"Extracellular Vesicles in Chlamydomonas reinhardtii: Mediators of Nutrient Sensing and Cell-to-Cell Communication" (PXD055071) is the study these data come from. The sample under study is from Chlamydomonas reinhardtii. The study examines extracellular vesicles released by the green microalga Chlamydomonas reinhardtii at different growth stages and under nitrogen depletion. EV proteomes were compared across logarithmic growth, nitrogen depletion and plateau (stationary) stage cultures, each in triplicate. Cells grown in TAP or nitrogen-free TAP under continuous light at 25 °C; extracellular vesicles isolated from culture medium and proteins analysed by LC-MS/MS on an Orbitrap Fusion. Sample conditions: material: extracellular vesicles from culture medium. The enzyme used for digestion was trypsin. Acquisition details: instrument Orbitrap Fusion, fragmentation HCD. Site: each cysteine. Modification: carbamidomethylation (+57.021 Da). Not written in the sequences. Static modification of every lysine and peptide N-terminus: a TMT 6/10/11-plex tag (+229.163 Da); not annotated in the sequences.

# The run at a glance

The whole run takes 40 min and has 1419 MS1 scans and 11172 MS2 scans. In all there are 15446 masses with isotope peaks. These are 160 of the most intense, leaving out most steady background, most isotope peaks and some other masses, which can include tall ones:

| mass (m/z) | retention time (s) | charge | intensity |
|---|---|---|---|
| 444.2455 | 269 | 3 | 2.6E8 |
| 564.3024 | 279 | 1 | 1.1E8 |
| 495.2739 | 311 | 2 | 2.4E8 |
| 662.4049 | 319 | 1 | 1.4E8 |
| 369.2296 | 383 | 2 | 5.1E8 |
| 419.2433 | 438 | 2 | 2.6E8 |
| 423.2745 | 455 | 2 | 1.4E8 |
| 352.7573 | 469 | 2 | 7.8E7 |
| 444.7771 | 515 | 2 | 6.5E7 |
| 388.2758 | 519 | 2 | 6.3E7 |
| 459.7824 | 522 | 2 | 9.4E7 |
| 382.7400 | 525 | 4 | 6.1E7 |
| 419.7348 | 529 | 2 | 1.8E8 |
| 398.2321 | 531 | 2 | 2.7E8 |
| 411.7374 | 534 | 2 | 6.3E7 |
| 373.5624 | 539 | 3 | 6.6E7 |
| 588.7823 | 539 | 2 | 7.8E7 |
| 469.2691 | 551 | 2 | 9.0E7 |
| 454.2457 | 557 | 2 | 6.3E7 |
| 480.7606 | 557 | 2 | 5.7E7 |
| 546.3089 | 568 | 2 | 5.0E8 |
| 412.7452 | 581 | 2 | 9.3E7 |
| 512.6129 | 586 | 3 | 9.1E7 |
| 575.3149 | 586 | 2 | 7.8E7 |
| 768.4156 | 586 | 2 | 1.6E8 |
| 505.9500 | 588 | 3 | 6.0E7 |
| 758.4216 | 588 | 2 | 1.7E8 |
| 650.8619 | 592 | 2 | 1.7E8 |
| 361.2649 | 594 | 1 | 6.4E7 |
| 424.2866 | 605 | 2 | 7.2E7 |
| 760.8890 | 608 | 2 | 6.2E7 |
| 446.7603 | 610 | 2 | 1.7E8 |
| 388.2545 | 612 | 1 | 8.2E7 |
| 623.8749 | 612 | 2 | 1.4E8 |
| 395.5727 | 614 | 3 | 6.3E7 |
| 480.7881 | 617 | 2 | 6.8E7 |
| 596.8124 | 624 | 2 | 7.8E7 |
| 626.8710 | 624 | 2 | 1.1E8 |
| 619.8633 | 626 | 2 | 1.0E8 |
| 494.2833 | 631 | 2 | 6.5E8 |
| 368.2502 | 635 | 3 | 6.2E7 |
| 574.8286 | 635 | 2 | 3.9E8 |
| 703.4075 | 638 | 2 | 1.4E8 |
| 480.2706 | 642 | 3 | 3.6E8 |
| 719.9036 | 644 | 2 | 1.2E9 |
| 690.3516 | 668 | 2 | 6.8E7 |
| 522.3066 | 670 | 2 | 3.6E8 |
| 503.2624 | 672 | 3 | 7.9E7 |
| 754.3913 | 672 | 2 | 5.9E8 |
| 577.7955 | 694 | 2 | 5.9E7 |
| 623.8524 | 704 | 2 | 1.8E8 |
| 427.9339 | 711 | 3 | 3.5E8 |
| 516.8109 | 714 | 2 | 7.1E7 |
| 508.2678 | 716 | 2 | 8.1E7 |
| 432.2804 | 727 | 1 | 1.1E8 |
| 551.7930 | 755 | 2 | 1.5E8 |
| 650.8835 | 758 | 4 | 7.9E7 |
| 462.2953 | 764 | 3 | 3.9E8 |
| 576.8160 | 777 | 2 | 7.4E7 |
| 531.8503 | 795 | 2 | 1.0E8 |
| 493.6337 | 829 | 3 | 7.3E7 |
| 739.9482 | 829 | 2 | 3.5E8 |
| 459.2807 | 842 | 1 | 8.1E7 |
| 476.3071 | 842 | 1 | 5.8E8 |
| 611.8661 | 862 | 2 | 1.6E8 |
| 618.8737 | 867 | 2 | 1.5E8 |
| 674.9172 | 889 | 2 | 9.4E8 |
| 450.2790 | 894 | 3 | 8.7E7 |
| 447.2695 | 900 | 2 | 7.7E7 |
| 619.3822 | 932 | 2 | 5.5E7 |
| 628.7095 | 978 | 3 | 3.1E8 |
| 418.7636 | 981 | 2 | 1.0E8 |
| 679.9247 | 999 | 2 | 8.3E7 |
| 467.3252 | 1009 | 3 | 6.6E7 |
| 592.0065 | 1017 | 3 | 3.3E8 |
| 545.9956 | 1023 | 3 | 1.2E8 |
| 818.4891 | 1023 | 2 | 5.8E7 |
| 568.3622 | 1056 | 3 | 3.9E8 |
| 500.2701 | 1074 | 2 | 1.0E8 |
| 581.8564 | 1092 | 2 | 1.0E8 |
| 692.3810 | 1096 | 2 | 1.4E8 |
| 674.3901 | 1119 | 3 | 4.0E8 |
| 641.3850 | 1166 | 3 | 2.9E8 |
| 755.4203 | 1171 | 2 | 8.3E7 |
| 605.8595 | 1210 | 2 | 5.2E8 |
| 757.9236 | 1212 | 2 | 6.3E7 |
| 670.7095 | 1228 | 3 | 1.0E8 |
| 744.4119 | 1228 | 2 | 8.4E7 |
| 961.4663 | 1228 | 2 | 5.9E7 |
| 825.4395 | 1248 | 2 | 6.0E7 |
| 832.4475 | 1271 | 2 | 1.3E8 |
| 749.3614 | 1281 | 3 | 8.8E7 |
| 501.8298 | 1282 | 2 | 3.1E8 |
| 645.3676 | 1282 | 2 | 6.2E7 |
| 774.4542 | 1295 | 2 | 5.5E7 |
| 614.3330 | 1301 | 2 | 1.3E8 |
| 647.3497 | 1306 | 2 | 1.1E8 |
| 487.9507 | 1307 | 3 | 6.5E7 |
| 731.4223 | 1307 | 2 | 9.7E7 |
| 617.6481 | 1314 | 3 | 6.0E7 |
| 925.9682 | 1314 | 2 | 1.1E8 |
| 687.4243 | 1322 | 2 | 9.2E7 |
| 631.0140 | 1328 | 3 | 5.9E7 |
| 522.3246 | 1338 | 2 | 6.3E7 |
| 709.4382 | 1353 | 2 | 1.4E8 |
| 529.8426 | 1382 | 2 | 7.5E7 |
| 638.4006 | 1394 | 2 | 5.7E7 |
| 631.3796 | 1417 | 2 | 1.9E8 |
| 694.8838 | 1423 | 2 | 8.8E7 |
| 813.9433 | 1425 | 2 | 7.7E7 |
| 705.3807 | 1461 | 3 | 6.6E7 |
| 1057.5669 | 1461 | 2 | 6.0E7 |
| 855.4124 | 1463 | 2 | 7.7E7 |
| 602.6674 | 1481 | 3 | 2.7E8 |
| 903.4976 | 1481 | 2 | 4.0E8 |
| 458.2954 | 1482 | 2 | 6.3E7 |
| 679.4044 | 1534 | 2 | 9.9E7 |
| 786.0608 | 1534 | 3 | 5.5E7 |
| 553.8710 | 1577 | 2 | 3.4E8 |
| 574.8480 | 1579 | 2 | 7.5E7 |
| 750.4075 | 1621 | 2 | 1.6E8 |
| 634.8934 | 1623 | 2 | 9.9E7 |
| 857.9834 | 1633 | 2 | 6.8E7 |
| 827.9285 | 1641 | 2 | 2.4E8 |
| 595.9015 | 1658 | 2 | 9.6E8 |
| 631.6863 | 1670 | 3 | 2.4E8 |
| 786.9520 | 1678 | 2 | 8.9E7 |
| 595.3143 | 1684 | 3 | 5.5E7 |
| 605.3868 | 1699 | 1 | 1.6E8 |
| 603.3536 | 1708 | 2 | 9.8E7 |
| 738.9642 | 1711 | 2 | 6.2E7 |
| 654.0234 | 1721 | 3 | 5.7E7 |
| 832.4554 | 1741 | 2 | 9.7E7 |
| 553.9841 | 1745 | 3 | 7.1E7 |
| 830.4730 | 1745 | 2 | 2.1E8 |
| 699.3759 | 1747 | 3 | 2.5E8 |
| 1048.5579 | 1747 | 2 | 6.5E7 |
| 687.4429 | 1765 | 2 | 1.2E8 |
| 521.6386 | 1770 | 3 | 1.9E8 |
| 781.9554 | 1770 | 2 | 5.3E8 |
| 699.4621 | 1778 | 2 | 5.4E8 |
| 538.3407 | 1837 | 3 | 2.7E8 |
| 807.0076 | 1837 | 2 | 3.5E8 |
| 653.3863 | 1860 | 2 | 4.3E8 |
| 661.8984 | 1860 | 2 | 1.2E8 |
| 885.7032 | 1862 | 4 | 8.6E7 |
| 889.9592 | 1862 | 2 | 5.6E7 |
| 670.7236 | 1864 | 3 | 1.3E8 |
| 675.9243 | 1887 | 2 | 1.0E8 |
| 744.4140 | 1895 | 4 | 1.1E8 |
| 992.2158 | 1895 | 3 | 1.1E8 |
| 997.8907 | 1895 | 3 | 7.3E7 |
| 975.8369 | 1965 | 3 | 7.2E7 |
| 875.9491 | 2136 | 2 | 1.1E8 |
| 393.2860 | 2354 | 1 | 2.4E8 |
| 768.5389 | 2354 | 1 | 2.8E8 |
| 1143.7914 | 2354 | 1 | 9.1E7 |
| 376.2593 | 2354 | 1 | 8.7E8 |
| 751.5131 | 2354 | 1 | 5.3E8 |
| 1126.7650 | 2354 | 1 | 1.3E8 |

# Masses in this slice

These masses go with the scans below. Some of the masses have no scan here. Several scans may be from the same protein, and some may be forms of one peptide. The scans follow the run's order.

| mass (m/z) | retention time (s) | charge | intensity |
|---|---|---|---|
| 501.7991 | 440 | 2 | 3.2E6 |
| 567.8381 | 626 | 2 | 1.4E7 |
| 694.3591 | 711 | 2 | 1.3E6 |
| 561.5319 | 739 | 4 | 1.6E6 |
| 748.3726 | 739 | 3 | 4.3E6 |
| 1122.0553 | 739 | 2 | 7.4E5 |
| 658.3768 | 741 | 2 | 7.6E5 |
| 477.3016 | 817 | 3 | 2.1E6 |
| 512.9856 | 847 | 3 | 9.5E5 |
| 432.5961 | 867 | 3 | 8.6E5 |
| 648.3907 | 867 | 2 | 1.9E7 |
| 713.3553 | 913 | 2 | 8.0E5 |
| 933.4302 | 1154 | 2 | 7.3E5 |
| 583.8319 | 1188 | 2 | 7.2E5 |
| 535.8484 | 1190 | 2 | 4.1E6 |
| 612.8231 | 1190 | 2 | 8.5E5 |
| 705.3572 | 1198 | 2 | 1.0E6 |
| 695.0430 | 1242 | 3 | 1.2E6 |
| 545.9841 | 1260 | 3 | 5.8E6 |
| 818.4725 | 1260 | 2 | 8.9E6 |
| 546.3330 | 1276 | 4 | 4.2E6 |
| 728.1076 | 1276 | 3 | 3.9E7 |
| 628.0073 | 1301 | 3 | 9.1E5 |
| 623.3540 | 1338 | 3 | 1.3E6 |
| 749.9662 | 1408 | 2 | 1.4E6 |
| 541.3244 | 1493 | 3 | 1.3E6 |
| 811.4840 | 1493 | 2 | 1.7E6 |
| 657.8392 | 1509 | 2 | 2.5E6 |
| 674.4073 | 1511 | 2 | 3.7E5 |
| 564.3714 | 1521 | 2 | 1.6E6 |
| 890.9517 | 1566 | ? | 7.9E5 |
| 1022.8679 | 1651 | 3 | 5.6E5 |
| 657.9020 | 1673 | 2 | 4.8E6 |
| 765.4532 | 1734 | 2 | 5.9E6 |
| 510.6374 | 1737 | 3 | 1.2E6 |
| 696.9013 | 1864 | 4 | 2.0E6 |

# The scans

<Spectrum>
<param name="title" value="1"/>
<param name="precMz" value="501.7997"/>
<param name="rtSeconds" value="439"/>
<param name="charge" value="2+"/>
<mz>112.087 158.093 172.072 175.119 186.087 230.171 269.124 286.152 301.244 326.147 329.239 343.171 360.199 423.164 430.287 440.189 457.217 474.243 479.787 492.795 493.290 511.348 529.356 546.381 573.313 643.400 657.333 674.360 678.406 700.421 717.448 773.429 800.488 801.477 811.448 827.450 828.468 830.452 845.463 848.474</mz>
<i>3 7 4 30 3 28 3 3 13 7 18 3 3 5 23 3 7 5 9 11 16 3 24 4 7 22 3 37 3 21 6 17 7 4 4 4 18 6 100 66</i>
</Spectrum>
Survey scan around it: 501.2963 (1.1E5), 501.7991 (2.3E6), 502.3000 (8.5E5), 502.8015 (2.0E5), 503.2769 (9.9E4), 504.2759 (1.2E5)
Peptide call: VTVNGQR
How sure: 0.99
Ion assignments:
mz,ion
175.119,y1 +R
360.199,y3 +GQ
474.243,y4 +N
573.313,y5 +V
674.360,y6 +T
329.239,b1 +V
430.287,b2 +T
529.356,b3 +V
643.400,b4 +N
700.421,b5 +G
158.093,y1-NH3
286.152,y2-NH3
343.171,y3-NH3
457.217,y4-NH3
657.333,y6-NH3
511.348,b3-H2O
811.448,b6-NH3
301.244,a1
492.795,p-H2O++
493.290,p-NH3++
172.072,internal NG
186.087,internal GQ
112.087,immonium R-NH3
230.171,whole tag

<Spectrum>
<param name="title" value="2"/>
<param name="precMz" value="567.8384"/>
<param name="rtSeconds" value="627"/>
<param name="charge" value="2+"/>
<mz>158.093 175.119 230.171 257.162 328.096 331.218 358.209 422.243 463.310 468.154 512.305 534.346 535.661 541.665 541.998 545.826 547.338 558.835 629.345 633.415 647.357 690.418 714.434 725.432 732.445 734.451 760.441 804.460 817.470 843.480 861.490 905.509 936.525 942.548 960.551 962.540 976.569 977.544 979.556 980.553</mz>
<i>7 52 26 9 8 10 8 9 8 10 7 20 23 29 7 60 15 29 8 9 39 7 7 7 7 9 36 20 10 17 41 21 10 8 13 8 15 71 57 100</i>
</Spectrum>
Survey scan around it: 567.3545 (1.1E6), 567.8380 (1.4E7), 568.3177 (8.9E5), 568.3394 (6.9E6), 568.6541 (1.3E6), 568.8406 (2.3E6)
Peptide call: TNTTITVR
How sure: 0.99
Ion assignments:
mz,ion
175.119,y1 +R
690.418,y6
804.460,y7 +N
331.218,b1 +T
647.357,b4 +NTT
760.441,b5 +I
861.490,b6 +T
960.551,b7 +V
158.093,y1-NH3
257.162,y2-NH3
358.209,y3-NH3
629.345,b4-H2O
843.480,b6-H2O
942.548,b7-H2O
732.445,a5
558.835,p-H2O++
230.171,whole tag

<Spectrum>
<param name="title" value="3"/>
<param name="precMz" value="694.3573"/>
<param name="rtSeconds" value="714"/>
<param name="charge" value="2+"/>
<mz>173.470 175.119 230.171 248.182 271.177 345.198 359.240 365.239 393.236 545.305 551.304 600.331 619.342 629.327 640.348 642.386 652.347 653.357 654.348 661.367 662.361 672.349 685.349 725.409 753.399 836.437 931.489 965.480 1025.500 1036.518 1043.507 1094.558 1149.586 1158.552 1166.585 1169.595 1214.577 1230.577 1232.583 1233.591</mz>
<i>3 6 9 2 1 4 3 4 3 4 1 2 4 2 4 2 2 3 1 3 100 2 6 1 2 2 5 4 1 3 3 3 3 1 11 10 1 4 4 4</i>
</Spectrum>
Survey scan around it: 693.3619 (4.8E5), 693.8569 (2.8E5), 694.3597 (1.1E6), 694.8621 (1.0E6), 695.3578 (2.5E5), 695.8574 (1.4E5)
Peptide call: YGTTTM[Oxidation]EALR
How sure: 0.90
Ion assignments:
mz,ion
175.119,y1 +R
359.240,y3 +AL
393.236,b1 +Y
551.304,b3 +GT
652.347,b4 +T
753.399,b5 +T
271.177,y2-NH3
931.489,y9-CH4SO
836.437,b6-CH4SO
965.480,b7-CH4SO
1036.518,b8-CH4SO
365.239,a1
725.409,a5
662.361,p-CH4SO++
685.349,p-H2O++
230.171,whole tag

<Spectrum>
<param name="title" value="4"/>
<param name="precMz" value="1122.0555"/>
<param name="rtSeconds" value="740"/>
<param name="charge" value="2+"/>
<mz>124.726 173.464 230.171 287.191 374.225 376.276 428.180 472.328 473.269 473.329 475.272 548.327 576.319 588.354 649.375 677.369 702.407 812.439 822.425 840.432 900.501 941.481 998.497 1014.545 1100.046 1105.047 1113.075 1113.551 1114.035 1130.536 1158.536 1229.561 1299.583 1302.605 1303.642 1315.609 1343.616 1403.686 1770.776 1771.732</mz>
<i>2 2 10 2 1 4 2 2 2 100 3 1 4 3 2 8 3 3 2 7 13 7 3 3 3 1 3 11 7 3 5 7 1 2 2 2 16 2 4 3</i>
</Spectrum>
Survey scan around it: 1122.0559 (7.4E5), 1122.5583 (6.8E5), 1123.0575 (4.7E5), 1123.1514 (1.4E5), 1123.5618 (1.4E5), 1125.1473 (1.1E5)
Peptide call: GSTTTYTGCANPTNDPK
How sure: 0.99
Ion assignments:
mz,ion
376.276,y1 +K
473.329,y2 +P
588.354,y3 +D
702.407,y4 +N
900.501,y6 +PT
1014.545,y7 +N
1403.686,y11
287.191,b1 +G
374.225,b2 +S
475.272,b3 +T
576.319,b4 +T
677.369,b5 +T
840.432,b6 +Y
941.481,b7 +T
998.497,b8 +G
1158.536,b9 +C
1229.561,b10 +A
1343.616,b11 +N
1770.776,b15
822.425,b6-H2O
548.327,a4
649.375,a5
812.439,a6
1130.536,a9
1113.551,p-NH3++
428.180,internal PTND
230.171,whole tag

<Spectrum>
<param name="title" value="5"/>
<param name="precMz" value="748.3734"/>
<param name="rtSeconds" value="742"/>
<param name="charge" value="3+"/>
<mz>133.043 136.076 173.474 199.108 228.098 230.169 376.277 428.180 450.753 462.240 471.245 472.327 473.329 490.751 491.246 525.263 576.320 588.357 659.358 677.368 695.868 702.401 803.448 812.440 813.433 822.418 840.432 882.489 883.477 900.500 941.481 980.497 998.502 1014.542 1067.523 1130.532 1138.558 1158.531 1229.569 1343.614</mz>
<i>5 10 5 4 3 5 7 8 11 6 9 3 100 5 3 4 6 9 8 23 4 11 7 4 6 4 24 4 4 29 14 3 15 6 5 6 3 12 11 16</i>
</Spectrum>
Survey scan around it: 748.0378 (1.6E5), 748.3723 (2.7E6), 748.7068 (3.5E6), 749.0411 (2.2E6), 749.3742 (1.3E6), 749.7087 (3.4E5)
Same neutral mass as scan 4, at another charge and at about the same time. The peaks in common include scan 4's b10, b11, y1, y2, y3, y4, y6 and y7.
Peptide call: GSTTTYTGCANPTNDPK
How sure: 0.99
Ion assignments:
mz,ion
376.277,y1 +K
473.329,y2 +P
588.357,y3 +D
702.401,y4 +N
803.448,y5 +T
900.500,y6 +P
450.753,y6++
1014.542,y7 +N
576.320,b4
677.368,b5 +T
840.432,b6 +Y
941.481,b7 +T
998.502,b8 +G
1158.531,b9 +C
1229.569,b10 +A
1343.614,b11 +N
882.489,y6-H2O
883.477,y6-NH3
659.358,b5-H2O
822.418,b6-H2O
980.497,b8-H2O
812.440,a6
1130.532,a9
199.108,internal PT
428.180,internal PTND
133.043,immonium C(cam)
136.076,immonium Y
230.169,whole tag

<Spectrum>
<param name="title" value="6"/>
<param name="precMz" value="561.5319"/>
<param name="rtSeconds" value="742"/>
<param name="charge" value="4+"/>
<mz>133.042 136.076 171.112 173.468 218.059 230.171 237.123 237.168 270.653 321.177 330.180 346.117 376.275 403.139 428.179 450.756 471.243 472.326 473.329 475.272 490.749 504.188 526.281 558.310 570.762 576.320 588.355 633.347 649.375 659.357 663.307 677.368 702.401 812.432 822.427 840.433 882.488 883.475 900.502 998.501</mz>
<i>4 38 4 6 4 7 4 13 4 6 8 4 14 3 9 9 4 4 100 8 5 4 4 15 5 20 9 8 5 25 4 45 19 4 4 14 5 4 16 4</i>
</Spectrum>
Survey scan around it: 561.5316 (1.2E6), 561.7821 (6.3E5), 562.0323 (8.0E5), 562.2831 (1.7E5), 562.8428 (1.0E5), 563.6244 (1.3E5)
The same neutral mass as scan 5, in a different charge state and at about the same time. The peaks in common include that scan's b6, b8, y1, y2, y3, y4, y6 and y6++.
Peptide call: GSTTTYTGCANPTNDPK
How sure: 0.99
Ion assignments:
mz,ion
376.275,y1 +K
473.329,y2 +P
237.168,y2++
588.355,y3 +D
702.401,y4 +N
900.502,y6 +PT
450.756,y6++
475.272,b3 +GST
576.320,b4 +T
677.368,b5 +T
840.433,b6 +Y
998.501,b8 +TG
882.488,y6-H2O
883.475,y6-NH3
558.310,b4-H2O
659.357,b5-H2O
822.427,b6-H2O
649.375,a5
812.432,a6
218.059,internal GC
346.117,internal CAN
403.139,internal GCAN
428.179,internal PTND
133.042,immonium C(cam)
136.076,immonium Y
230.171,whole tag

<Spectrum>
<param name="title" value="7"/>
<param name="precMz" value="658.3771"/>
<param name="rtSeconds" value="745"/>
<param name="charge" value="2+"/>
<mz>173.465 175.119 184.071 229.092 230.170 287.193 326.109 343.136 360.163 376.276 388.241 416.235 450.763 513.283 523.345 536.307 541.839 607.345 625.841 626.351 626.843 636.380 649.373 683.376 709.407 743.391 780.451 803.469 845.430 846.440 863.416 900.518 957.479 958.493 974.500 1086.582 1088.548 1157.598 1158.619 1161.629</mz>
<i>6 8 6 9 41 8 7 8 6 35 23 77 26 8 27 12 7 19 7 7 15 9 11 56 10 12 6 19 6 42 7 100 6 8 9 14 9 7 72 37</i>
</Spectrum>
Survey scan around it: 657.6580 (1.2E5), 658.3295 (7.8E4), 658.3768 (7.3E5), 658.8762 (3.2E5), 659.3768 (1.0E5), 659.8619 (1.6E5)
Peptide call: GEPPVACK
How sure: 0.99
Ion assignments:
mz,ion
376.276,y1 +K
536.307,y2 +C
607.345,y3 +A
803.469,y5 +PV
900.518,y6 +P
450.763,y6++
287.193,b1 +G
416.235,b2 +E
513.283,b3 +P
709.407,b5 +PV
780.451,b6 +A
388.241,a2
649.373,p-H2O++
230.170,whole tag

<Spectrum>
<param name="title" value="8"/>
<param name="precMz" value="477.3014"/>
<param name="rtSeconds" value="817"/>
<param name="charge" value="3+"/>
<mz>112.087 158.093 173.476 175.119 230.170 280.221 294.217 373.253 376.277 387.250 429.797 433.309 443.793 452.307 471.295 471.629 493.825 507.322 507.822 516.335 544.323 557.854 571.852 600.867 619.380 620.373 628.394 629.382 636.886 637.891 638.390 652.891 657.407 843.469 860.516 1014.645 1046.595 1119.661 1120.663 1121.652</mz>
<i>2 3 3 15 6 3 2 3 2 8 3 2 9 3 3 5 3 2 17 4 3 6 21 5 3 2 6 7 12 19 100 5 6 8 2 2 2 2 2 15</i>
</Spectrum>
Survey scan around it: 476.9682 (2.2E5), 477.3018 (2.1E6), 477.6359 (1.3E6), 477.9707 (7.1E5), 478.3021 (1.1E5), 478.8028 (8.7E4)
Peptide call: KGELQQLR
How sure: 0.99
Ion assignments:
mz,ion
175.119,y1 +R
544.323,y4 +QQL
657.407,y5 +L
843.469,y7 +GE
294.217,b1++ +K
387.250,b3++ +GE
443.793,b4++ +L
1014.645,b5 +Q
507.822,b5++
571.852,b6++ +Q
628.394,b7++ +L
158.093,y1-NH3
471.295,p-H2O+++
471.629,p-NH3+++
112.087,immonium R-NH3
230.170,whole tag

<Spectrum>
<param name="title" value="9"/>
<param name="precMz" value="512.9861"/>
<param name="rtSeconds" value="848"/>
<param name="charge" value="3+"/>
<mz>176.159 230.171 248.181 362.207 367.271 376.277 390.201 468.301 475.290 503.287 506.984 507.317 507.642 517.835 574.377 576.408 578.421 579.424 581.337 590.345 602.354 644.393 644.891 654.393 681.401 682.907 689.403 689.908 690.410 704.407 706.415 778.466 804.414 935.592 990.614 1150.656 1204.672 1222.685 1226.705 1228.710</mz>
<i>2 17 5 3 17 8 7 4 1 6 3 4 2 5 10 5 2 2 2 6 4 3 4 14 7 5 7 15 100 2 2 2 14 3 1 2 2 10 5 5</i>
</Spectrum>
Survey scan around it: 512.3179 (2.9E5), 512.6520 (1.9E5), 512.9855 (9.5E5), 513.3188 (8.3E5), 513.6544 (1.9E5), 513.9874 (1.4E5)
Peptide call: CLVSDKK
How sure: 0.99
Ion assignments:
mz,ion
376.277,y1 +K
367.271,y2++ +K
935.592,y4 +SD
468.301,y4++
517.835,y5++ +V
574.377,y6++ +L
390.201,b1 +C
503.287,b2 +L
602.354,b3 +V
804.414,b5 +SD
581.337,b6++ +K
362.207,a1
475.290,a2
506.984,p-H2O+++
230.171,whole tag
507.317,p-H2O+++ M+1

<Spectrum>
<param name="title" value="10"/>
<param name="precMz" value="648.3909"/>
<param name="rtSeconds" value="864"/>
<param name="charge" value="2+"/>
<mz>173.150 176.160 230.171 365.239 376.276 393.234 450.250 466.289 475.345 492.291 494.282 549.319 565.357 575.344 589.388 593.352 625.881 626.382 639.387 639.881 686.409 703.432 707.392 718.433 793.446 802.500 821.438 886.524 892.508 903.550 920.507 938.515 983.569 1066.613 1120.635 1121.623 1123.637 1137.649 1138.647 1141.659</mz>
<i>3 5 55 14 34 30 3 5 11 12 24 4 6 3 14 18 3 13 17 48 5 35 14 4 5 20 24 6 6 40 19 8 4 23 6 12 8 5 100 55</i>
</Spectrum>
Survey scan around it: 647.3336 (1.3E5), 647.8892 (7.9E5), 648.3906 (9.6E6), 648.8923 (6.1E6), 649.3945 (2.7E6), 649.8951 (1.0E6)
Peptide call: YTVNNVK
How sure: 0.99
Ion assignments:
mz,ion
376.276,y1 +K
475.345,y2 +V
589.388,y3 +N
703.432,y4 +N
802.500,y5 +V
903.550,y6 +T
393.234,b1 +Y
494.282,b2 +T
593.352,b3 +V
707.392,b4 +N
821.438,b5 +N
920.507,b6 +V
686.409,y4-NH3
886.524,y6-NH3
575.344,b3-H2O
365.239,a1
466.289,a2
565.357,a3
793.446,a5
892.508,a6
639.387,p-H2O++
639.881,p-NH3++
230.171,whole tag

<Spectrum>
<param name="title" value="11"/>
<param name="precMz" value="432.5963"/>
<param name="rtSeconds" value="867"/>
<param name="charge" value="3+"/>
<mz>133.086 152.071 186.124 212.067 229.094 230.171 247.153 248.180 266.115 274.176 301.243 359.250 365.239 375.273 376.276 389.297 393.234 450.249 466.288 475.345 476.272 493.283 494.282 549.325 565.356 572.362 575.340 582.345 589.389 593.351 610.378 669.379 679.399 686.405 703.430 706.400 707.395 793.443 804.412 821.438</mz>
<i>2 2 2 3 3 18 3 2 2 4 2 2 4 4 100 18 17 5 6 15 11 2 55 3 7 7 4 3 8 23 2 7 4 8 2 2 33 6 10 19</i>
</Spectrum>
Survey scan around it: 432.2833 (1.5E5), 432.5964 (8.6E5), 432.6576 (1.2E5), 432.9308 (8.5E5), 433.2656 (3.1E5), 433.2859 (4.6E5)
The same neutral mass as scan 10, in a different charge state and at about the same time. The peaks in common include that scan's b2, b3, b4, b5, y1, y2, y3 and y4.
Peptide call: YTVNNVK
How sure: 0.99
Ion assignments:
mz,ion
376.276,y1 +K
475.345,y2 +V
589.389,y3 +N
703.430,y4 +N
393.234,b1 +Y
494.282,b2 +T
593.351,b3 +V
707.395,b4 +N
821.438,b5 +N
359.250,y1-NH3
572.362,y3-NH3
686.405,y4-NH3
476.272,b2-H2O
575.340,b3-H2O
804.412,b5-NH3
365.239,a1
466.288,a2
565.356,a3
679.399,a4
793.443,a5
229.094,internal NN
230.171,whole tag

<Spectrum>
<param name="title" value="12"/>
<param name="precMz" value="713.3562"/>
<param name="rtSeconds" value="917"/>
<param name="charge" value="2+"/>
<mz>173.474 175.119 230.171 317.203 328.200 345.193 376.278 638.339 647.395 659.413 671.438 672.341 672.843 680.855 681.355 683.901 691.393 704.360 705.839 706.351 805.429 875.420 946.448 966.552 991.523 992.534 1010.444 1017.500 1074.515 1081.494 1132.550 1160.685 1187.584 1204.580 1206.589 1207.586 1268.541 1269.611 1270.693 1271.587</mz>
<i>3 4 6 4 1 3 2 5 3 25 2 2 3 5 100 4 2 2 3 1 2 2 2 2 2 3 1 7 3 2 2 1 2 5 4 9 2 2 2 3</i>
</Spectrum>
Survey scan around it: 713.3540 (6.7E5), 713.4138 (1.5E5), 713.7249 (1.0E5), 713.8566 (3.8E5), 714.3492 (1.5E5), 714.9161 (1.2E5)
Peptide call: DM[Oxidation]ENFGAAGLR
How sure: 0.90
Ion assignments:
mz,ion
175.119,y1 +R
691.393,y7
805.429,y8 +N
345.193,b1 +D
1010.444,b7
1081.494,b8 +A
328.200,y3-NH3
946.448,b7-CH4SO
1187.584,b10-CH4SO
317.203,a1
681.355,p-CH4SO++
704.360,p-H2O++
230.171,whole tag

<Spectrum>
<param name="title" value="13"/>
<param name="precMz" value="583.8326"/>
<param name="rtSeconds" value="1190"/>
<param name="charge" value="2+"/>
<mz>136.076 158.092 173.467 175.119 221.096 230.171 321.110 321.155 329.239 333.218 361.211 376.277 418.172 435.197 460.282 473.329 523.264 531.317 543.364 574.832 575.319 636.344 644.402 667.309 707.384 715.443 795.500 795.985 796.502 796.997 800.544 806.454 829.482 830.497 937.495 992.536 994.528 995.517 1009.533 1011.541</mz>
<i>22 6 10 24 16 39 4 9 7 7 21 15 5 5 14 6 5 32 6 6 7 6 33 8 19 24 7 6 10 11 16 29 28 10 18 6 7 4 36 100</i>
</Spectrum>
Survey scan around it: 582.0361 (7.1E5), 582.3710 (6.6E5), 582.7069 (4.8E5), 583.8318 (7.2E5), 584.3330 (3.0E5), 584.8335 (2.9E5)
Peptide call: MVAIANYR
How sure: 0.99
Ion assignments:
mz,ion
175.119,y1 +R
523.264,y4 +ANY
636.344,y5 +I
707.384,y6 +A
806.454,y7 +V
361.211,b1 +M
460.282,b2 +V
531.317,b3 +A
644.402,b4 +I
715.443,b5 +A
829.482,b6 +N
158.092,y1-NH3
321.155,y2-NH3
435.197,y3-NH3
333.218,a1
574.832,p-H2O++
575.319,p-NH3++
136.076,immonium Y
230.171,whole tag

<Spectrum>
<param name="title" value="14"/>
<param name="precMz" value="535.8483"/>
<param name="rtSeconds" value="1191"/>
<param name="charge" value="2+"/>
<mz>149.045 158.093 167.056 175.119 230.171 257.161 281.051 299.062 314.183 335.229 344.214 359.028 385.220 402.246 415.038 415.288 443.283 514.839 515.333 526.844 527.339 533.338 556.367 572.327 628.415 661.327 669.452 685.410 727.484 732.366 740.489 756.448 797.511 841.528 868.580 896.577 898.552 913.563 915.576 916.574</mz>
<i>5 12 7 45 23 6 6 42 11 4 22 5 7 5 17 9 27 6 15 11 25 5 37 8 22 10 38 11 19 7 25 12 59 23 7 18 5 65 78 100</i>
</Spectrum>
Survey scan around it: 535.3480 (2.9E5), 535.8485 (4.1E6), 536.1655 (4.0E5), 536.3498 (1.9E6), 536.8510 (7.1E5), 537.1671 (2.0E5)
Peptide call: NVILAGVR
How sure: 0.99
Ion assignments:
mz,ion
175.119,y1 +R
402.246,y4 +AGV
515.333,y5 +L
628.415,y6 +I
727.484,y7 +V
344.214,b1 +N
443.283,b2 +V
556.367,b3 +I
669.452,b4 +L
740.489,b5 +A
797.511,b6 +G
896.577,b7 +V
158.093,y1-NH3
257.161,y2-NH3
314.183,y3-NH3
385.220,y4-NH3
415.288,a2
868.580,a7
526.844,p-H2O++
527.339,p-NH3++
230.171,whole tag

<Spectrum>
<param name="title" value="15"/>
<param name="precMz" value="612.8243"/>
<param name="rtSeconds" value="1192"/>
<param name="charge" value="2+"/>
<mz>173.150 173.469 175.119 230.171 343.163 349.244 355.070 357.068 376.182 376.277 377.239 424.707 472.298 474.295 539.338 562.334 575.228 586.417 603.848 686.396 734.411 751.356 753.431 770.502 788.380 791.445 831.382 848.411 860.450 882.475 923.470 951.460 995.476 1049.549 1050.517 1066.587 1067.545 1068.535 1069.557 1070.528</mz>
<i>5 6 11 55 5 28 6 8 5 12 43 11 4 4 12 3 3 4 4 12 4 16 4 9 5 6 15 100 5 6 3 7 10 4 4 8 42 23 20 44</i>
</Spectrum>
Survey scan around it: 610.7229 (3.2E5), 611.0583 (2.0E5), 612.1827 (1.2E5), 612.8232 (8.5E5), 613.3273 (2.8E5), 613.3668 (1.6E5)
Peptide call: FPPYGCVR
How sure: 0.98
Ion assignments:
mz,ion
175.119,y1 +R
751.356,y6
376.182,y6++
848.411,y7 +P
424.707,y7++
377.239,b1 +F
474.295,b2 +P
734.411,b4 +PY
951.460,b6 +GC
1050.517,b7 +V
831.382,y7-NH3
349.244,a1
923.470,a6
575.228,internal PPYGC
230.171,whole tag

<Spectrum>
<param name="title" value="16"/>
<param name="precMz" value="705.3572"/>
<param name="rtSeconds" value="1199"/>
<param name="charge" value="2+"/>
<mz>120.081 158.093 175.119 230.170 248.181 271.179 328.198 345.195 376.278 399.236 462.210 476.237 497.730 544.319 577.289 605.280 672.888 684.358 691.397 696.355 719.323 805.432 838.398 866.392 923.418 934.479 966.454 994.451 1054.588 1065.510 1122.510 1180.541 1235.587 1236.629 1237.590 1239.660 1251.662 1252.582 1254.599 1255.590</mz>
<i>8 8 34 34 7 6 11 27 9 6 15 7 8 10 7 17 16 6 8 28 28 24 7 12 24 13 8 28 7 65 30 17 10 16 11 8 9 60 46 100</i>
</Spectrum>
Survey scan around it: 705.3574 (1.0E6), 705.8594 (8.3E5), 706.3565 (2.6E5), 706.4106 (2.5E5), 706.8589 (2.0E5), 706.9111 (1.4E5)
Against scan 12, the neutral mass is about 16.00 Da lighter. Recurring here: scan 12's b1, y1, y7 and y8. Shifted by that mass: that scan's b7 to 994.451.
Peptide call: DMENFGAAGLR
How sure: 0.99
Ion assignments:
mz,ion
175.119,y1 +R
544.319,y6
691.397,y7 +F
805.432,y8 +N
934.479,y9 +E
1065.510,y10 +M
345.195,b1 +D
476.237,b2 +M
605.280,b3 +E
719.323,b4 +N
866.392,b5 +F
923.418,b6 +G
994.451,b7 +A
1122.510,b9 +AG
1235.587,b10 +L
158.093,y1-NH3
271.179,y2-NH3
328.198,y3-NH3
399.236,y4-NH3
577.289,a3
838.398,a5
966.454,a7
696.355,p-H2O++
120.081,immonium F
230.170,whole tag

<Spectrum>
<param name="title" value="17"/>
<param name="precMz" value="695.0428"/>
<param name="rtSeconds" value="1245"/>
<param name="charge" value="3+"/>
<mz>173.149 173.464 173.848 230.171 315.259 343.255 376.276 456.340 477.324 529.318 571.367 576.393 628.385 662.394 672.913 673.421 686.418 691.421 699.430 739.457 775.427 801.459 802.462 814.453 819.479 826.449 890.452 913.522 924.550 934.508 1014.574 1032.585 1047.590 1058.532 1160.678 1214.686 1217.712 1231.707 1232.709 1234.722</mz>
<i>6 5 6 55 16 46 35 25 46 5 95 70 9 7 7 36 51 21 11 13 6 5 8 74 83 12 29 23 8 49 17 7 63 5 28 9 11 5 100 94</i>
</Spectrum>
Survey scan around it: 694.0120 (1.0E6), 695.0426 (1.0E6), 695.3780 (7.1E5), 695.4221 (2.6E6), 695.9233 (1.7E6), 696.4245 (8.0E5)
Peptide call: AVEVM[Oxidation]DPATGQYVTK
How sure: 0.99
Ion assignments:
mz,ion
376.276,y1 +K
477.324,y2 +T
576.393,y3 +V
739.457,y4 +Y
529.318,b3 +AVE
628.385,b4 +V
775.427,b5 +M[Oxidation]
890.452,b6 +D
1058.532,b8 +PA
826.449,b6-CH4SO
230.171,whole tag
Probably mixed in: LLDQDVTK, 2+, precursor 695.42. Ions: b2 456.340, b3 571.367, y4 691.421, b4 699.430, b5 814.453, y5 819.479, b6 913.522, y6 934.508, b7 1014.574, y7 1047.590

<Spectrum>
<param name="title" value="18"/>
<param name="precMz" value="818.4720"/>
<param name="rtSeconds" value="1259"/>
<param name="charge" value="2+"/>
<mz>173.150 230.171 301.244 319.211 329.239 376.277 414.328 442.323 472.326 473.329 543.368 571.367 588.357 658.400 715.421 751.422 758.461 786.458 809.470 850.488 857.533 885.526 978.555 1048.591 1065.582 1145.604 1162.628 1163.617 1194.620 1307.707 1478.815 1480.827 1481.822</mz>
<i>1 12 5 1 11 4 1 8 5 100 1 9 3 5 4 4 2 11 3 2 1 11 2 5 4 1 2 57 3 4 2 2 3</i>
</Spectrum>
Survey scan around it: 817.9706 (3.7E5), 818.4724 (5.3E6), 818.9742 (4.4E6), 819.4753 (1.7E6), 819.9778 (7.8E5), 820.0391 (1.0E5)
Peptide call: VIESGAVYDPK
How sure: 0.99
Ion assignments:
mz,ion
376.277,y1 +K
473.329,y2 +P
588.357,y3 +D
751.422,y4 +Y
850.488,y5 +V
978.555,y7 +GA
1065.582,y8 +S
1194.620,y9 +E
1307.707,y10 +I
329.239,b1 +V
442.323,b2 +I
571.367,b3 +E
658.400,b4 +S
715.421,b5 +G
786.458,b6 +A
885.526,b7 +V
1048.591,b8 +Y
1163.617,b9 +D
1145.604,b9-H2O
301.244,a1
414.328,a2
543.368,a3
758.461,a6
857.533,a7
809.470,p-H2O++
230.171,whole tag

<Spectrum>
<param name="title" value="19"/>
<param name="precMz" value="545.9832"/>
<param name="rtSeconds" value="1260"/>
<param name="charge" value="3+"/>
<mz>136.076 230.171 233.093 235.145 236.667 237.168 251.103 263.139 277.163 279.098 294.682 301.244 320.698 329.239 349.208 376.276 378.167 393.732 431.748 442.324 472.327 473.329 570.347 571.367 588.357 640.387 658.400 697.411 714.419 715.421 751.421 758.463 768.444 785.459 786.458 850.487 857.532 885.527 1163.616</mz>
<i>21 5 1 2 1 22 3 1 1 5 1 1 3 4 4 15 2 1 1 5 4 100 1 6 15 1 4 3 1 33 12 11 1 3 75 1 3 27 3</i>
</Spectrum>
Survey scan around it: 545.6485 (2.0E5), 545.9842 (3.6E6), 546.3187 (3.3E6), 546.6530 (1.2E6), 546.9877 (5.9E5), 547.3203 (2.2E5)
Same neutral mass as scan 18, at another charge and at about the same time. Shared peaks include scan 18's b6, b7, b9, y1, y2, y3, y4 and y5.
Peptide call: VIESGAVYDPK
How sure: 0.99
Ion assignments:
mz,ion
376.276,y1 +K
473.329,y2 +P
237.168,y2++
588.357,y3 +D
294.682,y3++
751.421,y4 +Y
850.487,y5 +V
329.239,b1 +V
442.324,b2 +I
571.367,b3 +E
658.400,b4 +S
715.421,b5 +G
786.458,b6 +A
885.527,b7 +V
1163.616,b9 +YD
570.347,y3-H2O
640.387,b4-H2O
697.411,b5-H2O
768.444,b6-H2O
301.244,a1
758.463,a6
857.532,a7
235.145,internal VY-CO
251.103,internal YD-CO
263.139,internal VY
279.098,internal YD
378.167,internal VYD
136.076,immonium Y
230.171,whole tag

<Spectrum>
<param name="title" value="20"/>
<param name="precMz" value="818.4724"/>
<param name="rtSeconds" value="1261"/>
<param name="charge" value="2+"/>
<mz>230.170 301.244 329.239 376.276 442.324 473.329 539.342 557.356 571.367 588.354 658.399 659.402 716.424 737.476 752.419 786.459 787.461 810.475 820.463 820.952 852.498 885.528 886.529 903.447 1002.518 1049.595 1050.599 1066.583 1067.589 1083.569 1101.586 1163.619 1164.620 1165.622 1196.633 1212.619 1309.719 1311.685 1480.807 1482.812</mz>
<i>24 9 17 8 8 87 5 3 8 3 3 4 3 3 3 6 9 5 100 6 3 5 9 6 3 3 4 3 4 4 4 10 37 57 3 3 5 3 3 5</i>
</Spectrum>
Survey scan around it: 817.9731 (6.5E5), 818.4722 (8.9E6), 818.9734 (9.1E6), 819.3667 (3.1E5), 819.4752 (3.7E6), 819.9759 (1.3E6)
The same precursor as scan 18 and at about the same time. Shared peaks include that scan's b3, b4, b6, b7, b9, y1, y2 and y3.
Peptide call: VIESGAVYDPK
How sure: 0.99
Ion assignments:
mz,ion
376.276,y1 +K
473.329,y2 +P
588.354,y3 +D
329.239,b1 +V
442.324,b2 +I
571.367,b3 +E
658.399,b4 +S
786.459,b6 +GA
885.528,b7 +V
1163.619,b9 +YD
301.244,a1
230.170,whole tag

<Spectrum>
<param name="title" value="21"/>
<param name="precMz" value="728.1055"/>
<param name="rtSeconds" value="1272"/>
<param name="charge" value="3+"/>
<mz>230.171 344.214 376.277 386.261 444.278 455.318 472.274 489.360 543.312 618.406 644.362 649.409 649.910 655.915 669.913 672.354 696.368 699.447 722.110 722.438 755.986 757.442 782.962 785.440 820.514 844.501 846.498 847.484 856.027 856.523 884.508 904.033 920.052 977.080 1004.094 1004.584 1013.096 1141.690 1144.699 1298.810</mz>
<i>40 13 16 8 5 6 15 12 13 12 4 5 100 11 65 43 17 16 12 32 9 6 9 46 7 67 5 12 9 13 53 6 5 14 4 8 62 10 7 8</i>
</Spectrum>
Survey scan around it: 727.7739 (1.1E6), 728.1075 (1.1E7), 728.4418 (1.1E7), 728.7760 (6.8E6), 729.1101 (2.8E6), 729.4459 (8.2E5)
Peptide call: NQAEIVPKPEEIK
How sure: 0.99
Ion assignments:
mz,ion
376.277,y1 +K
489.360,y2 +I
618.406,y3 +E
844.501,y5 +PE
1298.810,y7 +PK
649.910,y7++
699.447,y8++ +V
755.986,y9++ +I
820.514,y10++ +E
856.027,y11++ +A
920.052,y12++ +Q
344.214,b1 +N
472.274,b2 +Q
543.312,b3 +A
672.354,b4 +E
785.440,b5 +I
884.508,b6 +V
669.913,b8++ +PK
782.962,b10++ +PE
847.484,b11++ +E
904.033,b12++ +I
444.278,a2
644.362,a4
757.442,a5
722.110,p-H2O+++
722.438,p-NH3+++
455.318,internal PK
230.171,whole tag
856.523,y11++ M+1

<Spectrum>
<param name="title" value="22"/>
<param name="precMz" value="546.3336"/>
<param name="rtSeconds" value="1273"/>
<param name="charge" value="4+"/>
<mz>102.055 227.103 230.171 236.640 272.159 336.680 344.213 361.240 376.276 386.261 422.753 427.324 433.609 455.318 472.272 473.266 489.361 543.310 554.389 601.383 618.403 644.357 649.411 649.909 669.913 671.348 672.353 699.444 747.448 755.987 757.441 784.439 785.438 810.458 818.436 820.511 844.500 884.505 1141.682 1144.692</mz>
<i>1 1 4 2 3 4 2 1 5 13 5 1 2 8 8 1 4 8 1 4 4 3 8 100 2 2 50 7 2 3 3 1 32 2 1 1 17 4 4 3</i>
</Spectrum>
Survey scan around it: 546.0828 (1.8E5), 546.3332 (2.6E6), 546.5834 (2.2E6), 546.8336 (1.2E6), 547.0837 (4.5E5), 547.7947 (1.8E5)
Same neutral mass as scan 21, in a different charge state and at about the same time. The peaks in common include scan 21's y1, y2, y3, y5, y7++, y8++, y9++ and y10++.
Peptide call: NQAEIVPKPEEIK
How sure: 0.99
Ion assignments:
mz,ion
376.276,y1 +K
489.361,y2 +I
618.403,y3 +E
747.448,y4 +E
844.500,y5 +P
422.753,y5++
601.383,y6++ +K
649.909,y7++ +P
433.609,y7+++
699.444,y8++ +V
755.987,y9++ +I
820.511,y10++ +E
344.213,b1 +N
472.272,b2 +Q
543.310,b3 +A
672.353,b4 +E
785.438,b5 +I
884.505,b6 +V
669.913,b8++ +PK
644.357,a4
757.441,a5
227.103,internal PE
427.324,internal PK-CO
455.318,internal PK
554.389,internal VPK
810.458,internal PKPEE
102.055,immonium E
230.171,whole tag

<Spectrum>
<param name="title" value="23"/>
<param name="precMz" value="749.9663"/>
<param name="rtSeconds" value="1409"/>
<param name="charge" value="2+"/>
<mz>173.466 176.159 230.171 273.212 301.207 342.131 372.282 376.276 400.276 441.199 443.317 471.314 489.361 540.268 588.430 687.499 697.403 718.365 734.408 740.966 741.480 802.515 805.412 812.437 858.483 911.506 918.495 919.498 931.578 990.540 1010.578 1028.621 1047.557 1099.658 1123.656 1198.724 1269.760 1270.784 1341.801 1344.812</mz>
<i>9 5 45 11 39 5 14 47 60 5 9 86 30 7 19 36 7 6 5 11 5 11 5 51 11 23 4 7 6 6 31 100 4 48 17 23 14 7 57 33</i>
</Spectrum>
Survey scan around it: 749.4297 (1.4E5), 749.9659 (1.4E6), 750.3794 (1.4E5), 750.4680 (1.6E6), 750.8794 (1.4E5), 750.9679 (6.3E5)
Peptide call: AVAPEDVVIK
How sure: 0.99
Ion assignments:
mz,ion
376.276,y1 +K
489.361,y2 +I
588.430,y3 +V
687.499,y4 +V
1028.621,y7 +PED
1099.658,y8 +A
1198.724,y9 +V
301.207,b1 +A
400.276,b2 +V
471.314,b3 +A
697.403,b5 +PE
812.437,b6 +D
911.506,b7 +V
1010.578,b8 +V
1123.656,b9 +I
273.212,a1
372.282,a2
443.317,a3
740.966,p-H2O++
342.131,internal PED
441.199,internal PEDV
540.268,internal PEDVV
230.171,whole tag

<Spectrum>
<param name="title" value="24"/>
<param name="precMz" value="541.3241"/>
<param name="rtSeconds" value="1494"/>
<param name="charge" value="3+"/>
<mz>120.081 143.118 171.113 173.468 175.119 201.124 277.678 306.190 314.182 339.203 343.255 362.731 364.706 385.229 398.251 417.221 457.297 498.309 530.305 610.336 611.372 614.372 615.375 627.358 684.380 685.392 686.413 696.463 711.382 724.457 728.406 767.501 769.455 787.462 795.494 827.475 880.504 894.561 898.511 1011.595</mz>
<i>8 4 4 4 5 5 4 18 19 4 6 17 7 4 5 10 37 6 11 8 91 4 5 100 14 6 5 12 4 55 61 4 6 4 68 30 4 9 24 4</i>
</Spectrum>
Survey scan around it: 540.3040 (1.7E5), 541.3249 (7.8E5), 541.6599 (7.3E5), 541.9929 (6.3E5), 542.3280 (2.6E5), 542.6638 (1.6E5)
Peptide call: INPGLAVTPLQNR
How sure: 0.99
Ion assignments:
mz,ion
175.119,y1 +R
417.221,y3 +QN
530.305,y4 +L
627.358,y5 +P
314.182,y5++
728.406,y6 +T
364.706,y6++
827.475,y7 +V
898.511,y8 +A
1011.595,y9 +L
343.255,b1 +I
457.297,b2 +N
611.372,b4 +PG
724.457,b5 +L
795.494,b6 +A
894.561,b7 +V
610.336,y5-NH3
711.382,y6-NH3
880.504,y8-H2O
696.463,a5
767.501,a6
143.118,internal GL-CO
171.113,internal GL
201.124,internal VT
339.203,internal PLQ

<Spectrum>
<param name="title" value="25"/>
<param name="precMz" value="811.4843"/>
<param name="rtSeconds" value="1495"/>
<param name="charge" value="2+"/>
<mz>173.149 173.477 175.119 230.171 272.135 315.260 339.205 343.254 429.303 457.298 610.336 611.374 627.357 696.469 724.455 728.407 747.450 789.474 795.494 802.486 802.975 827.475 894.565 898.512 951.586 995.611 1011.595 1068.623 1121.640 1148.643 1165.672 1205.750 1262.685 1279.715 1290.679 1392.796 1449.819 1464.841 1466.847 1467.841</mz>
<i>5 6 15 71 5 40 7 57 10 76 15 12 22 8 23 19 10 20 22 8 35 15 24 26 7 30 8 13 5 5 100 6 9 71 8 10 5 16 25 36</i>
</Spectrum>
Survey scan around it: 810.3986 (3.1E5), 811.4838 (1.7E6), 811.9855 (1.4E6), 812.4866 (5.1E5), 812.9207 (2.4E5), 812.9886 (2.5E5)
Same neutral mass as scan 24, in a different charge state and at about the same time. Shared peaks include that scan's b6, b7, y1, y5, y6, y7, y8 and y9.
Peptide call: INPGLAVTPLQNR
How sure: 0.99
Ion assignments:
mz,ion
175.119,y1 +R
627.357,y5
728.407,y6 +T
827.475,y7 +V
898.512,y8 +A
1011.595,y9 +L
1068.623,y10 +G
1165.672,y11 +P
1279.715,y12 +N
343.254,b1 +I
457.298,b2 +N
611.374,b4 +PG
724.455,b5 +L
795.494,b6 +A
894.565,b7 +V
995.611,b8 +T
1205.750,b10 +PL
272.135,y2-NH3
610.336,y5-NH3
1148.643,y11-NH3
1262.685,y12-NH3
315.260,a1
429.303,a2
802.486,p-H2O++
802.975,p-NH3++
339.205,internal PLQ
230.171,whole tag

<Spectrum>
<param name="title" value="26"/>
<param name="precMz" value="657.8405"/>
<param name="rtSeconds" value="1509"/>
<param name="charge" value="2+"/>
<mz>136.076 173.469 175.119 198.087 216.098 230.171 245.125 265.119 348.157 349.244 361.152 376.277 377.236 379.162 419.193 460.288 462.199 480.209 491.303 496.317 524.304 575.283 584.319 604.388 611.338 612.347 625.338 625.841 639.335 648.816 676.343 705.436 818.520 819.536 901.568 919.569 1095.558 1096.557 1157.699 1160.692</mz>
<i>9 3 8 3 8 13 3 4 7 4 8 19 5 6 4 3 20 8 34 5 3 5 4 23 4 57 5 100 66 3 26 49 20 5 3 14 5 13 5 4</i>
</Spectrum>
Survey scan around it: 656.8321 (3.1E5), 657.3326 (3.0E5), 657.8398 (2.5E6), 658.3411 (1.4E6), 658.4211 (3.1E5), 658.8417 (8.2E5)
Peptide call: FFDPM[Oxidation]GLSR
How sure: 0.99
Ion assignments:
mz,ion
175.119,y1 +R
676.343,y6
377.236,b1 +F
524.304,b2 +F
639.335,b3 +D
245.125,y2-NH3
612.347,y6-CH4SO
349.244,a1
496.317,a2
611.338,a3
625.841,p-CH4SO++
230.171,whole tag

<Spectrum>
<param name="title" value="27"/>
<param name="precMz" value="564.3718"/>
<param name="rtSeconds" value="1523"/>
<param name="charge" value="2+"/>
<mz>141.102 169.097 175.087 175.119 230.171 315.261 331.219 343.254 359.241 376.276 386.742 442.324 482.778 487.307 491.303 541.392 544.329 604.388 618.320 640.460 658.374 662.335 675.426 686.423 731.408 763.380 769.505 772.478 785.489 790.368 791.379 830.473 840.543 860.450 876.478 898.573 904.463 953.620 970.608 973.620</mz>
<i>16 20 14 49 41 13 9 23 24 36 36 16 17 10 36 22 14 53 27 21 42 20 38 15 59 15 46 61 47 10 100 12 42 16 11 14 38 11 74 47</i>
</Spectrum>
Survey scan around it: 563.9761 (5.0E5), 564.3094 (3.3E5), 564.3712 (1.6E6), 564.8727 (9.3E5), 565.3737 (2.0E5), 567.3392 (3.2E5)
Peptide call: IVVVEAIR
How sure: 0.99
Ion assignments:
mz,ion
175.119,y1 +R
359.241,y3 +AI
686.423,y6 +VVE
785.489,y7 +V
343.254,b1 +I
442.324,b2 +V
541.392,b3 +V
640.460,b4 +V
769.505,b5 +E
840.543,b6 +A
953.620,b7 +I
315.261,a1
230.171,whole tag

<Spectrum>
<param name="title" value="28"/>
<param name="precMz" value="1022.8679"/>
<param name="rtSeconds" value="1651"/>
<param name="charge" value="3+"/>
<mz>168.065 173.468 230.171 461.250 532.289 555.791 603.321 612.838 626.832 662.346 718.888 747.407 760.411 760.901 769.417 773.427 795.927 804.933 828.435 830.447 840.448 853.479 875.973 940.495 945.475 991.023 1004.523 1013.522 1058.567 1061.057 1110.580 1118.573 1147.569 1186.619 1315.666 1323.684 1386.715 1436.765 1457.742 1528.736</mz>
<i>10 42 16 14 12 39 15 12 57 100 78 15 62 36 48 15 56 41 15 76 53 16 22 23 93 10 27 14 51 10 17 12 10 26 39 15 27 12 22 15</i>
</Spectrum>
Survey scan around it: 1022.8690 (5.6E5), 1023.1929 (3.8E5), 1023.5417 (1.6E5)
Peptide call: SPRPADAADAAALTAAAEQLN[Deamidated]GGLAAGSAAR selected as M+1
How sure: 0.90
Ion assignments:
mz,ion
461.250,y5
532.289,y6 +A
603.321,y7 +A
773.427,y9 +GL
830.447,y10 +G
945.475,y11 +N[Deamidated]
1058.567,y12 +L
1186.619,y13 +Q
1315.666,y14 +E
1386.715,y15 +A
1457.742,y16 +A
853.479,b6
1110.580,b9 +AAD
555.791,b9++
626.832,b11++ +AA
1323.684,b12 +A
662.346,b12++
1436.765,b13 +L
718.888,b13++
769.417,b14++ +T
804.933,b15++ +A
840.448,b16++ +A
875.973,b17++ +A
940.495,b18++ +E
1004.523,b19++ +Q
1061.057,b20++ +L
1118.573,b21++ +N[Deamidated]
760.411,b14-H2O++
760.901,b14-NH3++
795.927,b15-H2O++
230.171,whole tag

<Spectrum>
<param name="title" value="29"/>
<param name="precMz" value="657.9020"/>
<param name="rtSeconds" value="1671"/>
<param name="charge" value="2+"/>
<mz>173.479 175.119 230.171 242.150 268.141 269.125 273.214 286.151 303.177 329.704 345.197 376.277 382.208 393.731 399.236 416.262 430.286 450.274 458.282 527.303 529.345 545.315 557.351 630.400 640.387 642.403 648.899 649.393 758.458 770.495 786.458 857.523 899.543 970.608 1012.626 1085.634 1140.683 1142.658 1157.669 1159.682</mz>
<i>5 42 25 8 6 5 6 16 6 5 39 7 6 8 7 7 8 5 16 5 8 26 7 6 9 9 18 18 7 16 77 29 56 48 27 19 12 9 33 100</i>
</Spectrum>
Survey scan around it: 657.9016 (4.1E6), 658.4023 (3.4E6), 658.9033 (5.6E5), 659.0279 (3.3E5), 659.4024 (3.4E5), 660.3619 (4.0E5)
Peptide call: DLSLQLLQR
How sure: 0.99
Ion assignments:
mz,ion
175.119,y1 +R
303.177,y2 +Q
416.262,y3 +L
529.345,y4 +L
770.495,y6 +LQ
857.523,y7 +S
970.608,y8 +L
345.197,b1 +D
458.282,b2 +L
545.315,b3 +S
786.458,b5 +LQ
899.543,b6 +L
1012.626,b7 +L
1140.683,b8 +Q
286.151,y2-NH3
399.236,y3-NH3
527.303,b3-H2O
640.387,b4-H2O
430.286,a2
758.458,a5
648.899,p-H2O++
649.393,p-NH3++
242.150,internal LQ
230.171,whole tag

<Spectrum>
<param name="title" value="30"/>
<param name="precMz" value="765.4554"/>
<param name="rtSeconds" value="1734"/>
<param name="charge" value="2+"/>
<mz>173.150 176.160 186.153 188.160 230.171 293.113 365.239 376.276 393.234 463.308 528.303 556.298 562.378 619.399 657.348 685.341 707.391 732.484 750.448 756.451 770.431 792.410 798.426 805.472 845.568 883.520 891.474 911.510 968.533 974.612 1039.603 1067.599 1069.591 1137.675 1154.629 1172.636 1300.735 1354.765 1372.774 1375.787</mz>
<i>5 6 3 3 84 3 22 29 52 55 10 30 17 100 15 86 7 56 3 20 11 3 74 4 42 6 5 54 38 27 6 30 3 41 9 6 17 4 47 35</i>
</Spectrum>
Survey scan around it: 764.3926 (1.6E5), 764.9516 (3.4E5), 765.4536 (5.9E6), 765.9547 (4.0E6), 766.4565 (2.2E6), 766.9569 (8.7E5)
Peptide call: YYELLGVSK
How sure: 0.99
Ion assignments:
mz,ion
376.276,y1 +K
463.308,y2 +S
562.378,y3 +V
619.399,y4 +G
732.484,y5 +L
845.568,y6 +L
974.612,y7 +E
1137.675,y8 +Y
393.234,b1 +Y
556.298,b2 +Y
685.341,b3 +E
798.426,b4 +L
911.510,b5 +L
968.533,b6 +G
1067.599,b7 +V
1154.629,b8 +S
365.239,a1
528.303,a2
657.348,a3
770.431,a4
883.520,a5
1039.603,a7
756.451,p-H2O++
293.113,internal YE
230.171,whole tag

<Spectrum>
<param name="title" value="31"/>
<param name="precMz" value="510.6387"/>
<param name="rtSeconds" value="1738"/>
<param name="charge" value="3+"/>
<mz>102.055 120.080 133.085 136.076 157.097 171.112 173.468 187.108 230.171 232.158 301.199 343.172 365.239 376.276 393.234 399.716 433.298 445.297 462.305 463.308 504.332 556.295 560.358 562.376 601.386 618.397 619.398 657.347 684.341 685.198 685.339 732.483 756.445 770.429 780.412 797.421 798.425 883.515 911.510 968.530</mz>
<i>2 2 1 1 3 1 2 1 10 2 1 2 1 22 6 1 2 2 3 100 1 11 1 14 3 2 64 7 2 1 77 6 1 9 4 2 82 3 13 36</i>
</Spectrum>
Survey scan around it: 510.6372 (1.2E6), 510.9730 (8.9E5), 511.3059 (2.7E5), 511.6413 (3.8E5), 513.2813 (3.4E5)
Same neutral mass as scan 30, in a different charge state and at about the same time. The peaks in common include that scan's b4, b5, b6, y1, y2, y3, y4 and y5.
Peptide call: YYELLGVSK
How sure: 0.99
Ion assignments:
mz,ion
376.276,y1 +K
463.308,y2 +S
232.158,y2++
562.376,y3 +V
619.398,y4 +G
732.483,y5 +L
393.234,b1 +Y
556.295,b2 +Y
685.339,b3 +E
798.425,b4 +L
911.510,b5 +L
968.530,b6 +G
445.297,y2-H2O
601.386,y4-H2O
301.199,y4-H2O++
780.412,b4-H2O
365.239,a1
657.347,a3
770.429,a4
883.515,a5
157.097,internal GV
171.112,internal LG
187.108,internal VS
102.055,immonium E
136.076,immonium Y
230.171,whole tag

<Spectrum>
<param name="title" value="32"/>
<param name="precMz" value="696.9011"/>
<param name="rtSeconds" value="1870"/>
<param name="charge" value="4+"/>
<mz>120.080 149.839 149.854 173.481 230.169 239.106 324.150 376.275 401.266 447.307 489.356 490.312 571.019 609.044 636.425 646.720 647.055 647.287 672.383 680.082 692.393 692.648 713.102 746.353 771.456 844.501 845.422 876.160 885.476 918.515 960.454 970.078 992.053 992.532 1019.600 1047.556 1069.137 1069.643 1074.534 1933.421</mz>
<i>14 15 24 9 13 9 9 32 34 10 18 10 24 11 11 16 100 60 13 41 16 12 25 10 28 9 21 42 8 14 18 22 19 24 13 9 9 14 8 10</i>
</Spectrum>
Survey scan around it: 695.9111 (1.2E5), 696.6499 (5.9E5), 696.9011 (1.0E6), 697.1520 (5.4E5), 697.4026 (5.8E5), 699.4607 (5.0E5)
Peptide call: KVDFYKLELDVVPTCNR selected as M+1
How sure: 0.99
Ion assignments:
mz,ion
647.287,y5
324.150,y5++
746.353,y6 +V
845.422,y7 +V
960.454,y8 +D
918.515,y13++
401.266,b3++ +KVD
490.312,b6+++ +FYK
571.019,b8+++ +LE
970.078,b10++ +LD
647.055,b10+++
1019.600,b11++ +V
680.082,b11+++
1069.137,b12++ +V
713.102,b12+++
692.393,p-NH3++++
120.080,immonium F
230.169,whole tag
692.648,p-NH3++++ M+1
1069.643,b12++ M+1

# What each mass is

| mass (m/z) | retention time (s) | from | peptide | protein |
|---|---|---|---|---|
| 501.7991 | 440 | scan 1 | VTVNGQR | Pherophorin domain-containing protein (A0A2K3CPL3) |
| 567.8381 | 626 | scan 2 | TNTTITVR | Phospholipid-transporting ATPase (A0A2K3D560) |
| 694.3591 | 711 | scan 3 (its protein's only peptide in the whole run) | YGTTTM[Oxidation]EALR | Uncharacterized protein (A8JF47) (rests on one peptide) |
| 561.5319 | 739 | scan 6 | GSTTTYTGCANPTNDPK | Peptidase M43 pregnancy-associated plasma-A domain-containing protein (A0A2K3DE90) |
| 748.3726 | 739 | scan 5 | GSTTTYTGCANPTNDPK | Peptidase M43 pregnancy-associated plasma-A domain-containing protein (A0A2K3DE90) |
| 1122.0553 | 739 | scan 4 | GSTTTYTGCANPTNDPK | Peptidase M43 pregnancy-associated plasma-A domain-containing protein (A0A2K3DE90) |
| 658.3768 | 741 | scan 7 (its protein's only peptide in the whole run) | GEPPVACK | Uncharacterized protein (A8IPI7) (rests on one peptide) |
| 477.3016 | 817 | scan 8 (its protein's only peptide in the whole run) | KGELQQLR | Uncharacterized protein (A8HNX3) (rests on one peptide) |
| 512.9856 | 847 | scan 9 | CLVSDKK | DnaJ-like protein (A0A2K3CNY6) |
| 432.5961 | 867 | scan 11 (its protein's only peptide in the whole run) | YTVNNVK | Uncharacterized protein (A8J2G4) (rests on one peptide) |
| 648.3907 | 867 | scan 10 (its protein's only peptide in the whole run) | YTVNNVK | Uncharacterized protein (A8J2G4) (rests on one peptide) |
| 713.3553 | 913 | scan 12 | DM[Oxidation]ENFGAAGLR | Phospholipid-transporting ATPase (A0A2K3D560) |
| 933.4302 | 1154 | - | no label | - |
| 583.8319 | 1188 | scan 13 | MVAIANYR | Peptidase M43 pregnancy-associated plasma-A domain-containing protein (A0A2K3DE90) |
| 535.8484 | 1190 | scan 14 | NVILAGVR | E1 ubiquitin-activating enzyme (A8J1C1) |
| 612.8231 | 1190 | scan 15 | FPPYGCVR | Pherophorin domain-containing protein (A0A2K3CPL3) |
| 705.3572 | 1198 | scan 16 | DMENFGAAGLR | Phospholipid-transporting ATPase (A0A2K3D560) |
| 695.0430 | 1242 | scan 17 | AVEVM[Oxidation]DPATGQYVTK | Phospholipid-transporting ATPase (A0A2K3D560) |
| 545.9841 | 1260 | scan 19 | VIESGAVYDPK | 60S acidic ribosomal protein P0 (A8J5Z0) |
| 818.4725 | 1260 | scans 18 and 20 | VIESGAVYDPK | 60S acidic ribosomal protein P0 (A8J5Z0) |
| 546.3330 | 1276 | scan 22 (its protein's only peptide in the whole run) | NQAEIVPKPEEIK | 40S ribosomal protein S8 (A8HVQ1) (rests on one peptide) |
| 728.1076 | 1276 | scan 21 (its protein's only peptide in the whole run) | NQAEIVPKPEEIK | 40S ribosomal protein S8 (A8HVQ1) (rests on one peptide) |
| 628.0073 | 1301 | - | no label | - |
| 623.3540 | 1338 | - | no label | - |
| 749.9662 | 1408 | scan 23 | AVAPEDVVIK | 60S acidic ribosomal protein P0 (A8J5Z0) |
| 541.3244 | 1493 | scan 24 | INPGLAVTPLQNR | E1 ubiquitin-activating enzyme (A8J1C1) |
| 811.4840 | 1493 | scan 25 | INPGLAVTPLQNR | E1 ubiquitin-activating enzyme (A8J1C1) |
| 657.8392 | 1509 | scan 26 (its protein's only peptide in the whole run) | FFDPM[Oxidation]GLSR | LhcI-7 (rests on one peptide) |
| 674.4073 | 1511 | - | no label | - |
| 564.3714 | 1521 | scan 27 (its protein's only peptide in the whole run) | IVVVEAIR | Coatomer subunit gamma (A0A2K3DRN1) (rests on one peptide) |
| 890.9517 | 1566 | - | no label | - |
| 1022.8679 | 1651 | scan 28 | SPRPADAADAAALTAAAEQLN[Deamidated]GGLAAGSAAR selected as M+1 | E1 ubiquitin-activating enzyme (A8J1C1) |
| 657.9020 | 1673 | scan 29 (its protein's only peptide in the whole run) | DLSLQLLQR | Protein-tyrosine sulfotransferase (A0A2K3DDK1) (rests on one peptide) |
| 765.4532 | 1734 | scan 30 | YYELLGVSK | DnaJ-like protein (A0A2K3CNY6) |
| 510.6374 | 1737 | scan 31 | YYELLGVSK | DnaJ-like protein (A0A2K3CNY6) |
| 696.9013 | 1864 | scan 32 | KVDFYKLELDVVPTCNR selected as M+1 | Pherophorin domain-containing protein (A0A2K3CPL3) |

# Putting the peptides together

- Scans 1, 15 and 32: 3 peptides of Pherophorin domain-containing protein (CHLRE_17g710300v5, A0A2K3CPL3). These scans cover residues 59-66, 107-123 and 128-134 of its 763 residues.
- Scans 2, 12, 16 and 17: 3 peptides of Phospholipid-transporting ATPase (CHLRE_12g536000v5, A0A2K3D560). These scans cover residues 122-136, 539-546 and 617-627 of its 1417 residues.
- Scans 4, 5, 6 and 13: 2 peptides of Peptidase M43 pregnancy-associated plasma-A domain-containing protein (CHLRE_09g391801v5, A0A2K3DE90). These scans cover residues 395-402 and 838-854 of its 966 residues.
- Scans 9, 30 and 31: 2 peptides of DnaJ-like protein (CHLRE_17g701500v5, A0A2K3CNY6). These scans cover residues 40-48 and 238-244 of its 450 residues.
- Scans 14, 24, 25 and 28: 3 peptides of E1 ubiquitin-activating enzyme (CHLRE_09g386400v5, A8J1C1). These scans cover residues 76-83, 334-364 and 539-551 of its 1061 residues.
- Scans 18, 19, 20 and 23: 2 peptides of 60S acidic ribosomal protein P0 (CHLRE_12g520500v5, A8J5Z0). These scans cover residues 123-132 and 200-210 of its 320 residues.